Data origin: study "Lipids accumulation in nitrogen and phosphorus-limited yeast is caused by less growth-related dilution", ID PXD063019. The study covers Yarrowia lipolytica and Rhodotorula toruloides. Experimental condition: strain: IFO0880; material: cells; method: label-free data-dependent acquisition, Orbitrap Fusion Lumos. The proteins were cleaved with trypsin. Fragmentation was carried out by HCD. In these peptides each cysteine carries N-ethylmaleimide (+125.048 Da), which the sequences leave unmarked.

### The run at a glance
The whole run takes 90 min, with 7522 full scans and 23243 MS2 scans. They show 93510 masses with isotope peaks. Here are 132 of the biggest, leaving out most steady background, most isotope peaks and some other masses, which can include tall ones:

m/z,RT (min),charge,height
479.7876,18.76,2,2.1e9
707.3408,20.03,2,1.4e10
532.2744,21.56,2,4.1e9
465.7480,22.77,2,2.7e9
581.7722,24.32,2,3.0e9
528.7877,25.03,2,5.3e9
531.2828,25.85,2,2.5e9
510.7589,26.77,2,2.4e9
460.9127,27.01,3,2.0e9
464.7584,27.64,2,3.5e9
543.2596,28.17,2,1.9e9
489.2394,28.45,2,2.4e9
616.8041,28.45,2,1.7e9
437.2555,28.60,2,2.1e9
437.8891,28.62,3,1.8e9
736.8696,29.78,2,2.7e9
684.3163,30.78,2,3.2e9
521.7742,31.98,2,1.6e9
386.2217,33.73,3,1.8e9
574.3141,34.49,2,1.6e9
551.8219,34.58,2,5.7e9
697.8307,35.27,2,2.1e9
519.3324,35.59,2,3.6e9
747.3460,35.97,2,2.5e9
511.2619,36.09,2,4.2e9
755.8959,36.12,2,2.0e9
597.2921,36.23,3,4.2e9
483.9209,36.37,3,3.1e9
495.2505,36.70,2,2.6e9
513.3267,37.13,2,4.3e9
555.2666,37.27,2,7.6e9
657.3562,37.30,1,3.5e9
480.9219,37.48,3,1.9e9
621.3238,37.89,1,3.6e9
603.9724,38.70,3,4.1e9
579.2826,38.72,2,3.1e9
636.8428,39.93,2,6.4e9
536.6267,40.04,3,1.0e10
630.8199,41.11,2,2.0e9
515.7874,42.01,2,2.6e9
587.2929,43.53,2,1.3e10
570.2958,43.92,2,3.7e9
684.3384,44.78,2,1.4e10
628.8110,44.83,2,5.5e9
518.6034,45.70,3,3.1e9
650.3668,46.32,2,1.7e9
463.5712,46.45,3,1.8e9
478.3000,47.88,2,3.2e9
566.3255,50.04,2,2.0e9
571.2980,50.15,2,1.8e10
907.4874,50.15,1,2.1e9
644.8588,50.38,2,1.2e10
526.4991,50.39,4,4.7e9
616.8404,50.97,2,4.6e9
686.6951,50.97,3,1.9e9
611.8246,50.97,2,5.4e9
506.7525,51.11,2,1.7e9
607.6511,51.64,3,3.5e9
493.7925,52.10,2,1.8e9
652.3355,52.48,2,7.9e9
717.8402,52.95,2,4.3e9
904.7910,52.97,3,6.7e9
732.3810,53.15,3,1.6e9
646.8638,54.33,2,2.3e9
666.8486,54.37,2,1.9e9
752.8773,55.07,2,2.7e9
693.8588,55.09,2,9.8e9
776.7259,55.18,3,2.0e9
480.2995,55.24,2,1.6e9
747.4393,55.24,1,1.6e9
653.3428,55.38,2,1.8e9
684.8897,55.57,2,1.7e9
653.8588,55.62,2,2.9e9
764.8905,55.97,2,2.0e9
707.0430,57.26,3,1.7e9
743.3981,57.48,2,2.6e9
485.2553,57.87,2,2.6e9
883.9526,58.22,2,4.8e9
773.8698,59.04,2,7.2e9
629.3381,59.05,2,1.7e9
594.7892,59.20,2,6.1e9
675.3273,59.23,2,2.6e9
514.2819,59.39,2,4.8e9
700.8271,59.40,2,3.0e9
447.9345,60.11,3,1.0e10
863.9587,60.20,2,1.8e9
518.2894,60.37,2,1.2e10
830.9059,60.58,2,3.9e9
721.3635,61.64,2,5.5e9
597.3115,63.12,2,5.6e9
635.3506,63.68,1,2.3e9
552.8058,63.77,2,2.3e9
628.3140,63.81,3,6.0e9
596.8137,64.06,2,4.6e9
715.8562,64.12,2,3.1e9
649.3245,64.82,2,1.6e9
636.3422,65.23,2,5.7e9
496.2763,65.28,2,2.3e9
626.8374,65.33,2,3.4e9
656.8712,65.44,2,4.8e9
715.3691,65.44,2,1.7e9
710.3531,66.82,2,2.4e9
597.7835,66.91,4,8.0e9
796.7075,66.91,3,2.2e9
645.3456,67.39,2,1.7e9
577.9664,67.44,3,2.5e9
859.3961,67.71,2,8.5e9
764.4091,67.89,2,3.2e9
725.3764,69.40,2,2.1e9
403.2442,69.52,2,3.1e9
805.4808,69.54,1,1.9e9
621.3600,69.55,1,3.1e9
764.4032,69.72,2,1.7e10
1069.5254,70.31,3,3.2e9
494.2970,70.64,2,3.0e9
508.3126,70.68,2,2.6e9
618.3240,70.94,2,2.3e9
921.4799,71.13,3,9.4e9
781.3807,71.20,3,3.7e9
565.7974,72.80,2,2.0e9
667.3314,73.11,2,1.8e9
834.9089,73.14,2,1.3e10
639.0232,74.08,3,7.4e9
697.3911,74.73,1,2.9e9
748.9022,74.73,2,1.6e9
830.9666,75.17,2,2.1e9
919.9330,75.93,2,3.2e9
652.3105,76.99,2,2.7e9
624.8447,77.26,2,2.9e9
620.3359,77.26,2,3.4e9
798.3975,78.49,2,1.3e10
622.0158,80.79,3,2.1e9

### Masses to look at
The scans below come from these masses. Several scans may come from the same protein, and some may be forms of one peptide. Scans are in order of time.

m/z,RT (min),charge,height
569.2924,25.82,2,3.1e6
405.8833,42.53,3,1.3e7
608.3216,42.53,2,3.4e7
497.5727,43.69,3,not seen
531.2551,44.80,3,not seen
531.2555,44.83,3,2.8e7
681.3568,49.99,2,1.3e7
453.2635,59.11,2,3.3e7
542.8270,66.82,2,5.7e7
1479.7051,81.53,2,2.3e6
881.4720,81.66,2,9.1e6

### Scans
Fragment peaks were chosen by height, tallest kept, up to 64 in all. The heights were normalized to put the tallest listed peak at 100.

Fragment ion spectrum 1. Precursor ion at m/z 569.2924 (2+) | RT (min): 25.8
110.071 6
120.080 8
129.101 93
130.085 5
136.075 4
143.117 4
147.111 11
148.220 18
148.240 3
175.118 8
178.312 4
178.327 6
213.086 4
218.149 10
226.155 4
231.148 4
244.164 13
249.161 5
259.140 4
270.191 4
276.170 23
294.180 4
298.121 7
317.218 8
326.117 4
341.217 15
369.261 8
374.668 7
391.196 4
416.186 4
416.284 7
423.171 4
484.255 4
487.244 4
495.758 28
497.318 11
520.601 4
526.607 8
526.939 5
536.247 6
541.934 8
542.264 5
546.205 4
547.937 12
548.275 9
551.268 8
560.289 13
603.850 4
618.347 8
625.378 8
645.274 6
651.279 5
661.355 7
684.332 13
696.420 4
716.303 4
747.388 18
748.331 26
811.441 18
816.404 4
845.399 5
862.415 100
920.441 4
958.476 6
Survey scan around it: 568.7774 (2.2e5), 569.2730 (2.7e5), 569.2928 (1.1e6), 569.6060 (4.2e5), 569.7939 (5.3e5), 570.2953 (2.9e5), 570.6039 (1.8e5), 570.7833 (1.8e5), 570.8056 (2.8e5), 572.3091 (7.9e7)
Proposed sequence: FKDESDVVAK (confidence 0.99)
From: Aldehyde dehydrogenase (FGENESH: predicted gene_2.122, A0A0K3C8W2)
Peak assignments: {"F immonium": 120.08, "y1-H2O": 129.10, "y1-NH3": 130.09, "y1": 147.11, "y2": 218.15, "b2-NH3": 259.14, "b2": 276.17, "y3": 317.22, "b3": 391.20, "y4": 416.28, "y9²⁺": 495.76, "precursor-H2O²⁺": 560.29, "y6": 618.35, "y7": 747.39, "y8-NH3": 845.40, "y8": 862.42, "b8": 920.44}

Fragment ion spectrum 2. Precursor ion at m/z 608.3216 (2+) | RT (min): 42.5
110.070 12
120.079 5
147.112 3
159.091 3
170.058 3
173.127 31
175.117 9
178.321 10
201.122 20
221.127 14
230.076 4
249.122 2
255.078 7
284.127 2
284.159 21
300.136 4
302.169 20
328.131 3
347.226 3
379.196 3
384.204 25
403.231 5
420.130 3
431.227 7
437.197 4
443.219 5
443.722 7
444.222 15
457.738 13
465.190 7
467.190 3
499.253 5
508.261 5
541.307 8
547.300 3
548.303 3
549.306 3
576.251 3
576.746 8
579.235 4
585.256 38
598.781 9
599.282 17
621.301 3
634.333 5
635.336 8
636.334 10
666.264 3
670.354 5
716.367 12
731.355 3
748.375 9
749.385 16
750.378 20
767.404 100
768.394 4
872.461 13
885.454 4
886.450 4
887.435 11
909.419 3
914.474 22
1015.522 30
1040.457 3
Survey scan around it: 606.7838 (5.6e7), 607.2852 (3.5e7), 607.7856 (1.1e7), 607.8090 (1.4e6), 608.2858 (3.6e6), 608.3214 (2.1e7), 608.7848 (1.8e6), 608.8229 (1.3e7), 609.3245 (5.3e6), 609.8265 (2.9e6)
Proposed sequence: SLTFPEGHSIK (confidence 0.50); alternatively SLTFPEGHSLK (confidence 0.50)
From: Aldehyde dehydrogenase (FGENESH: predicted gene_2.122, A0A0K3C8W2)
Peak assignments under the best match: {"H immonium": 110.07, "F immonium": 120.08, "y1": 147.11, "a2": 173.13, "b2": 201.12, "internal TF-CO": 221.13, "internal TF": 249.12, "b3-H2O": 284.16, "b3": 302.17, "y3": 347.23, "y7²⁺": 384.20, "b4-H2O": 431.23, "y8²⁺": 457.74, "y9-H2O²⁺": 499.25, "y9²⁺": 508.26, "y5": 541.31, "internal PEGHSI": 621.30, "y6": 670.35, "y7-H2O": 749.39, "y7-NH3": 750.38, "y7": 767.40, "y8": 914.47, "y9": 1015.52}

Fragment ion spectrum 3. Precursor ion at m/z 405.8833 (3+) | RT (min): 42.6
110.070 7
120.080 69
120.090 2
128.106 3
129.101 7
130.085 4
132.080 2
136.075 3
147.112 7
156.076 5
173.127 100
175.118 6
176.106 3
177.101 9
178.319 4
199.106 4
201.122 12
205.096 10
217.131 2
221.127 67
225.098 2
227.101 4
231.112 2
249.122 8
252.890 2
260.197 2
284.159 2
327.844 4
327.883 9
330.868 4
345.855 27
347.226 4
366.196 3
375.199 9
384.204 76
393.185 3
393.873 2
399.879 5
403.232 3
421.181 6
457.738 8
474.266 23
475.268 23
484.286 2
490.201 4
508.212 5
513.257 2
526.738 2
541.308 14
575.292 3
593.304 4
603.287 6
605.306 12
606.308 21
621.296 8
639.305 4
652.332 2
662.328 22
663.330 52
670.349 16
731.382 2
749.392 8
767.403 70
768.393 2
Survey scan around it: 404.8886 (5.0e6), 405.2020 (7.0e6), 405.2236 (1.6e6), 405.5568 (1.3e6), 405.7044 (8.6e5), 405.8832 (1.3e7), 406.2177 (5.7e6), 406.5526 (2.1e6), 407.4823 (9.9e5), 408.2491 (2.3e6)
Proposed sequence: SLTFPEGHSIK (confidence 0.50); alternatively SLTFPEGHSLK (confidence 0.50)
From: Aldehyde dehydrogenase (FGENESH: predicted gene_2.122, A0A0K3C8W2)
Peak assignments under the best match: {"H immonium": 110.07, "F immonium": 120.08, "y1-H2O": 129.10, "y1-NH3": 130.09, "y1": 147.11, "a2": 173.13, "internal PE-CO": 199.11, "b2": 201.12, "internal TF-CO": 221.13, "internal HS": 225.10, "internal PE": 227.10, "internal TF-H2O": 231.11, "internal TF": 249.12, "y2": 260.20, "b3-H2O": 284.16, "y3": 347.23, "y7-H2O²⁺": 375.20, "y7²⁺": 384.20, "precursor-H2O³⁺": 399.88, "internal PEGH": 421.18, "y8²⁺": 457.74, "y4": 484.29, "internal PEGHS": 508.21, "y5": 541.31, "internal PEGHSI": 621.30, "y6-H2O": 652.33, "y6": 670.35, "y7-H2O": 749.39, "y7": 767.40}

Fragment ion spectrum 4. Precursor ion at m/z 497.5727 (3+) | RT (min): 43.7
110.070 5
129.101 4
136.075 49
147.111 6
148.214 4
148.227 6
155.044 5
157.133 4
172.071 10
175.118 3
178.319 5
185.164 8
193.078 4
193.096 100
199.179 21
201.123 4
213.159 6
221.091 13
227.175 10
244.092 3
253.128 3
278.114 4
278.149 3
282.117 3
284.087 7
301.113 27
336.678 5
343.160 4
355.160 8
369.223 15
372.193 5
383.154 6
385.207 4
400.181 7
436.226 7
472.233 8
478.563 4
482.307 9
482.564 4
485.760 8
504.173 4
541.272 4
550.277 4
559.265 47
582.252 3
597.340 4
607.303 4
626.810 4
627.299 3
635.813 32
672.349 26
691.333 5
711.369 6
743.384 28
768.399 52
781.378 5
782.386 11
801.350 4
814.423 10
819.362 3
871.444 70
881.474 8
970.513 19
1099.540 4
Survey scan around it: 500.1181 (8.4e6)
Proposed sequence: GYGNEVGAAISGHMK (confidence 0.99)
From: Aldehyde dehydrogenase (FGENESH: predicted gene_2.122, A0A0K3C8W2)
Peak assignments: {"H immonium": 110.07, "y1-H2O": 129.10, "Y immonium": 136.08, "y1": 147.11, "internal GN": 172.07, "a2": 193.10, "internal IS": 201.12, "b2": 221.09, "internal NE": 244.09, "b3": 278.11, "internal SGH": 282.12, "internal GNE": 301.11, "y6²⁺": 336.68, "internal NEV": 343.16, "y7²⁺": 372.19, "internal GNEV": 400.18, "y9²⁺": 436.23, "y4": 472.23, "y14³⁺": 478.56, "y10²⁺": 485.76, "b5-NH3": 504.17, "y11-H2O²⁺": 541.27, "y11²⁺": 550.28, "y5": 559.27, "y12²⁺": 607.30, "y13-H2O²⁺": 626.81, "y13-NH3²⁺": 627.30, "y13²⁺": 635.81, "y6": 672.35, "y7": 743.38, "b9-H2O": 801.35, "y8": 814.42, "b9": 819.36, "y9": 871.44, "y10": 970.51}

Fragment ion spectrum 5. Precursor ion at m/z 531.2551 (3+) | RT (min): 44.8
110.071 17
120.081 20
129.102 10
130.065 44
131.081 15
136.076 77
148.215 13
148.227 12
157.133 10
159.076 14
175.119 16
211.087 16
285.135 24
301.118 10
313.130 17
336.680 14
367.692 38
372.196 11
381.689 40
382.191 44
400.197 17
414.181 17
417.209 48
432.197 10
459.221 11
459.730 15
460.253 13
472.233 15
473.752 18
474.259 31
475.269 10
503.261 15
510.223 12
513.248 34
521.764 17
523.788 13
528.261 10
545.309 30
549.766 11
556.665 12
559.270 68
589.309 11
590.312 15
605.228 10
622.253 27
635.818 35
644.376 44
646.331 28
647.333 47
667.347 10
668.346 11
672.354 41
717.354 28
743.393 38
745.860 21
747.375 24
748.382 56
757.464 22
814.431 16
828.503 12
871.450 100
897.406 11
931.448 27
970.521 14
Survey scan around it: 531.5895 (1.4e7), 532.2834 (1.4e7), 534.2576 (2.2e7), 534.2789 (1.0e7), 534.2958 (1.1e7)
Relative to scan 4, the neutral mass is about 101.05 Da heavier. Shared peaks include scan 4's y6, y6²⁺, y7, y7²⁺, y8, y9, y10 and y13²⁺.
Proposed sequence: TGYGNEVGAAISGHMK (confidence 0.99)
From: Aldehyde dehydrogenase (FGENESH: predicted gene_2.122, A0A0K3C8W2)
Peak assignments: {"H immonium": 110.07, "y1-H2O": 129.10, "a2": 131.08, "Y immonium": 136.08, "b2": 159.08, "internal GNE": 301.12, "y6²⁺": 336.68, "y7²⁺": 372.20, "y4": 472.23, "y5": 559.27, "b6-NH3": 605.23, "b6": 622.25, "y13²⁺": 635.82, "y6": 672.35, "y14²⁺": 717.35, "y7": 743.39, "y15²⁺": 745.86, "y8": 814.43, "y9": 871.45, "y10": 970.52}

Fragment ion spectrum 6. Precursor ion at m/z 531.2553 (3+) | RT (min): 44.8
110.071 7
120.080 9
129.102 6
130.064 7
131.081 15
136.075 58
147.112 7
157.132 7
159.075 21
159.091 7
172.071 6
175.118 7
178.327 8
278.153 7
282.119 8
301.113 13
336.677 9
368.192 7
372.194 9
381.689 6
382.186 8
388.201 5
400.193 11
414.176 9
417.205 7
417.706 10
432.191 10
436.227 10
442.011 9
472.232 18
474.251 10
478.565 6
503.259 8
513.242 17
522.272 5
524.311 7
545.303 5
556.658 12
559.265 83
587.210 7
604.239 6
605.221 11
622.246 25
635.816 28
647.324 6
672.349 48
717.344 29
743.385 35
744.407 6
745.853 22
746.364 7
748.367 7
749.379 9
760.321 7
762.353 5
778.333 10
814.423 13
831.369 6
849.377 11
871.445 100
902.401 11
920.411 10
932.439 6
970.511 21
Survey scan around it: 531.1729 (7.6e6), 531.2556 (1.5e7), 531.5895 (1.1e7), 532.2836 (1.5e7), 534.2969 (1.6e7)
The same precursor as scan 5 and at about the same time. Recurring here: that scan's y7, y7²⁺, y8, y9, y10, y13²⁺, y14²⁺ and y15²⁺.
Proposed sequence: TGYGNEVGAAISGHMK (confidence 0.99)
From: Aldehyde dehydrogenase (FGENESH: predicted gene_2.122, A0A0K3C8W2)
Peak assignments: {"H immonium": 110.07, "y1-H2O": 129.10, "a2": 131.08, "Y immonium": 136.08, "y1": 147.11, "b2": 159.08, "internal GN": 172.07, "y2": 278.15, "internal SGH": 282.12, "internal GNE": 301.11, "y6²⁺": 336.68, "y7²⁺": 372.19, "y9²⁺": 436.23, "y4": 472.23, "y14³⁺": 478.57, "y5": 559.27, "b6-H2O": 604.24, "b6-NH3": 605.22, "b6": 622.25, "y13²⁺": 635.82, "y6": 672.35, "y14²⁺": 717.34, "y7": 743.39, "y15²⁺": 745.85, "b8-H2O": 760.32, "b8": 778.33, "y8": 814.42, "b9-H2O": 831.37, "b9": 849.38, "y9": 871.45, "b10-H2O": 902.40, "b10": 920.41, "y10": 970.51}

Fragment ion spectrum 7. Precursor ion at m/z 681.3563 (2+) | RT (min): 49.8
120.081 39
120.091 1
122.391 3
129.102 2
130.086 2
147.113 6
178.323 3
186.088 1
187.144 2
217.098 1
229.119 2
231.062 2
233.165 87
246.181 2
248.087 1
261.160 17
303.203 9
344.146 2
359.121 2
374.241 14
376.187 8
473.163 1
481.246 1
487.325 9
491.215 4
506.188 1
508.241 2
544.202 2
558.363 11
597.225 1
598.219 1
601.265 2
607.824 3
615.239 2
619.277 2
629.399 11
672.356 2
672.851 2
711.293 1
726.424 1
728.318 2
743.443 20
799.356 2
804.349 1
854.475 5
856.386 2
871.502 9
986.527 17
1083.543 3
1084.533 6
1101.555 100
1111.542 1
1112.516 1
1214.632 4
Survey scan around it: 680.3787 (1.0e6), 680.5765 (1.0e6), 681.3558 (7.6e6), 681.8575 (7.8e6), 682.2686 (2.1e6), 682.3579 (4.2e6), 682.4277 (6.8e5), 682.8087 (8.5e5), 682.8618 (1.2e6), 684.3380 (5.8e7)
Proposed sequence: FIDDQNAALAGVK (confidence 0.99)
From: Xylanolytic transcriptional activator regulatory domain-containing protein (AAT19DRAFT_15352, A0A2T0A708)
Peak assignments: {"F immonium": 120.08, "y1-H2O": 129.10, "y1-NH3": 130.09, "y1": 147.11, "internal NA": 186.09, "internal ID": 229.12, "internal DD": 231.06, "a2": 233.17, "y2": 246.18, "b2": 261.16, "y3": 303.20, "internal IDD": 344.15, "internal DDQ": 359.12, "y4": 374.24, "b3": 376.19, "internal DDQN": 473.16, "y5": 487.33, "b4": 491.22, "y6": 558.36, "b5-H2O": 601.27, "y12²⁺": 607.82, "b5": 619.28, "y7": 629.40, "precursor-H2O²⁺": 672.36, "precursor-NH3²⁺": 672.85, "y8": 743.44, "b7": 804.35, "y9-NH3": 854.48, "y9": 871.50, "y10": 986.53, "y11-H2O": 1083.54, "y11-NH3": 1084.53, "y11": 1101.56, "y12": 1214.63}

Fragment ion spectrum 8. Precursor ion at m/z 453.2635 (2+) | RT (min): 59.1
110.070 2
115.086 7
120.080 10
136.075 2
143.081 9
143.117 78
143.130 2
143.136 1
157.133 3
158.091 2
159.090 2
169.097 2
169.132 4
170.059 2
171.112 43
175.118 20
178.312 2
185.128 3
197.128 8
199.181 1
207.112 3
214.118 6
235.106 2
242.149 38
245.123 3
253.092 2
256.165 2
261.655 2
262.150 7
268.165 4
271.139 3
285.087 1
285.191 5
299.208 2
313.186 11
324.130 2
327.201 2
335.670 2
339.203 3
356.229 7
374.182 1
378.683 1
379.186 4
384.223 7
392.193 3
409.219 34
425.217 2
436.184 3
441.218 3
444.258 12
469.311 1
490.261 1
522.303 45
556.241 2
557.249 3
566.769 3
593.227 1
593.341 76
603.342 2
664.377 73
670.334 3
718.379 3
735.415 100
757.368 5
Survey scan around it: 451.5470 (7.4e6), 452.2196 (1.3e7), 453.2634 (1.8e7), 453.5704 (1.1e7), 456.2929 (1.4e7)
Proposed sequence: GLAAAIFSR (confidence 0.99)
From: Aldehyde dehydrogenase (FGENESH: predicted gene_2.122, A0A0K3C8W2)
Peak assignments: {"internal AA-CO": 115.09, "F immonium": 120.08, "internal AA": 143.08, "a2": 143.12, "internal LA-CO": 157.13, "y1-NH3": 158.09, "b2": 171.11, "y1": 175.12, "internal LA": 185.13, "internal FS-CO": 207.11, "internal AAA": 214.12, "internal FS": 235.11, "b3": 242.15, "y2-NH3": 245.12, "internal LAA": 256.17, "y4²⁺": 261.66, "y2": 262.15, "a4": 285.19, "b4": 313.19, "internal LAAA": 327.20, "a5": 356.23, "b5": 384.22, "y3-NH3": 392.19, "y3": 409.22, "precursor-H2O²⁺": 444.26, "y4": 522.30, "y5": 593.34, "y6": 664.38, "y7-NH3": 718.38, "y7": 735.42}

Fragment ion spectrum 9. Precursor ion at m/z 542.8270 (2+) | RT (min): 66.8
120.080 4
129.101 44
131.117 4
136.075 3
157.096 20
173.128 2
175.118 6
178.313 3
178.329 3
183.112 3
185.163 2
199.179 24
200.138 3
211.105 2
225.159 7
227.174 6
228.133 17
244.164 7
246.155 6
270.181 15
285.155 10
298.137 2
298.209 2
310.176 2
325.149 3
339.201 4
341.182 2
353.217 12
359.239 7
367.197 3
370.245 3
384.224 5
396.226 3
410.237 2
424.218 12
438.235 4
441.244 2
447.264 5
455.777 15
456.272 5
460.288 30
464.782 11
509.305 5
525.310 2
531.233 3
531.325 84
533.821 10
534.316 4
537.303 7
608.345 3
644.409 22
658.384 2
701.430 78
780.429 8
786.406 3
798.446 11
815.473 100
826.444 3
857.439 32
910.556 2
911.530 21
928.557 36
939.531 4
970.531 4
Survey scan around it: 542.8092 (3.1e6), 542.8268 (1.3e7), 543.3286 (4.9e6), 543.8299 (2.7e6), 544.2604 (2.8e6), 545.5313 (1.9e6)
Proposed sequence: GVLNGLATLAR (confidence 0.99)
From: Putative flavin-adenine dinucleotide transporter (AAT19DRAFT_14159, A0A2T0AAW2)
Peak assignments: {"a2": 129.10, "b2": 157.10, "y1": 175.12, "internal LN-CO": 200.14, "internal LN": 228.13, "y2": 246.16, "b3": 270.18, "internal LNG": 285.16, "y3": 359.24, "b4-NH3": 367.20, "b4": 384.22, "b5-NH3": 424.22, "b5": 441.24, "y9-H2O²⁺": 455.78, "y9-NH3²⁺": 456.27, "y4": 460.29, "y9²⁺": 464.78, "y5": 531.33, "precursor-H2O²⁺": 533.82, "precursor-NH3²⁺": 534.32, "b6-NH3": 537.30, "b7-NH3": 608.35, "y6": 644.41, "y7": 701.43, "y8-NH3": 798.45, "y8": 815.47, "y9-NH3": 911.53, "y9": 928.56}

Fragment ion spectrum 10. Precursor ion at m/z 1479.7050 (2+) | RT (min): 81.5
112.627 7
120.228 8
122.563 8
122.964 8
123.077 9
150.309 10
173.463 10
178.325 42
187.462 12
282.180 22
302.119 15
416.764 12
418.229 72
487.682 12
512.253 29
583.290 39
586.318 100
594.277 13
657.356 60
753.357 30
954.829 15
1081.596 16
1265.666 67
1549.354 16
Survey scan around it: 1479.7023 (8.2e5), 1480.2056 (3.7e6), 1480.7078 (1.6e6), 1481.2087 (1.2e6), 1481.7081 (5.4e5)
Proposed sequence: (+42.01)-MQPLASTSAGSEQFDTPSPIDVAPAPSSK (confidence 0.90)
From: Xylanolytic transcriptional activator regulatory domain-containing protein (AAT19DRAFT_15352, A0A2T0A708)
Peak assignments: {"internal PLA": 282.18, "b2": 302.12, "y4": 418.23, "b4": 512.25, "b5": 583.29, "y6": 586.32, "y7": 657.36, "b7-H2O": 753.36, "y11": 1081.60, "y13": 1265.67}

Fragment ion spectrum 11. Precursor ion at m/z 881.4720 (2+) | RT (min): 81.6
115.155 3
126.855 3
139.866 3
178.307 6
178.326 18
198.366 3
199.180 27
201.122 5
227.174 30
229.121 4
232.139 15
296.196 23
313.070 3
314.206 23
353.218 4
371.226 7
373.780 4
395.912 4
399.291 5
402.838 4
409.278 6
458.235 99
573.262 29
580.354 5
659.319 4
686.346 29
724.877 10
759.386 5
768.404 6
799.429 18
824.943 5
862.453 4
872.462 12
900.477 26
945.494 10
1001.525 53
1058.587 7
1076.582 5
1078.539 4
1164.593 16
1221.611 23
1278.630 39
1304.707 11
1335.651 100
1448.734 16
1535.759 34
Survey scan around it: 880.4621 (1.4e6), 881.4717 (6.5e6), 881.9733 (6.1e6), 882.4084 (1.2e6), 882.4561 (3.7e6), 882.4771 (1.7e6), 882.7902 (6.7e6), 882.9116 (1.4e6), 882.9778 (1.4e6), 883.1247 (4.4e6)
Proposed sequence: ILSLGGGYTTILDPEGR (confidence 0.99)
From: Nitrilase (FGENESH: predicted gene_5.23, A0A0K3CDF5)
Peak assignments: {"a2": 199.18, "internal LS": 201.12, "b2": 227.17, "y2": 232.14, "b3-H2O": 296.20, "b3": 314.21, "internal LSLG": 371.23, "b4-H2O": 409.28, "y4": 458.24, "y5": 573.26, "y13-H2O²⁺": 659.32, "y6": 686.35, "y14²⁺": 724.88, "y15-H2O²⁺": 759.39, "y7": 799.43, "precursor-H2O²⁺": 872.46, "y8": 900.48, "b10-H2O": 945.49, "y9": 1001.53, "b11-H2O": 1058.59, "y10": 1164.59, "y11": 1221.61, "y12": 1278.63, "b13": 1304.71, "y13": 1335.65, "y14": 1448.73, "y15": 1535.76}

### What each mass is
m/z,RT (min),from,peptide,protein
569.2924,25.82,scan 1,FKDESDVVAK,Aldehyde dehydrogenase (A0A0K3C8W2)
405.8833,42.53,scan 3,SLTFPEGHSIK (I or L uncertain),Aldehyde dehydrogenase (A0A0K3C8W2)
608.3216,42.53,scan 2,SLTFPEGHSIK (I or L uncertain),Aldehyde dehydrogenase (A0A0K3C8W2)
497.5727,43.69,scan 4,GYGNEVGAAISGHMK,Aldehyde dehydrogenase (A0A0K3C8W2)
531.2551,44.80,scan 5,TGYGNEVGAAISGHMK,Aldehyde dehydrogenase (A0A0K3C8W2)
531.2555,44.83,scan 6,TGYGNEVGAAISGHMK,Aldehyde dehydrogenase (A0A0K3C8W2)
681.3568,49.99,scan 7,FIDDQNAALAGVK,Xylanolytic transcriptional activator regulatory domain-containing protein (A0A2T0A708)
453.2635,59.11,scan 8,GLAAAIFSR,Aldehyde dehydrogenase (A0A0K3C8W2)
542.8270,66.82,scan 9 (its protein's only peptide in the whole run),GVLNGLATLAR,Putative flavin-adenine dinucleotide transporter (A0A2T0AAW2) (rests on one peptide)
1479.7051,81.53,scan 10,(+42.01)-MQPLASTSAGSEQFDTPSPIDVAPAPSSK,Xylanolytic transcriptional activator regulatory domain-containing protein (A0A2T0A708)
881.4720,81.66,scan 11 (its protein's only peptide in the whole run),ILSLGGGYTTILDPEGR,Nitrilase (A0A0K3CDF5) (rests on one peptide)

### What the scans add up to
- Scans 1, 2, 3, 4, 5, 6 and 8: 5 peptides of Aldehyde dehydrogenase (FGENESH: predicted gene_2.122, A0A0K3C8W2). These scans cover residues 8-18, 224-239, 412-421 and 428-436 of its 503 residues.
- Scans 7 and 10: 2 peptides of Xylanolytic transcriptional activator regulatory domain-containing protein (AAT19DRAFT_15352, A0A2T0A708). These scans cover residues 1-29 and 435-447 of its 696 residues.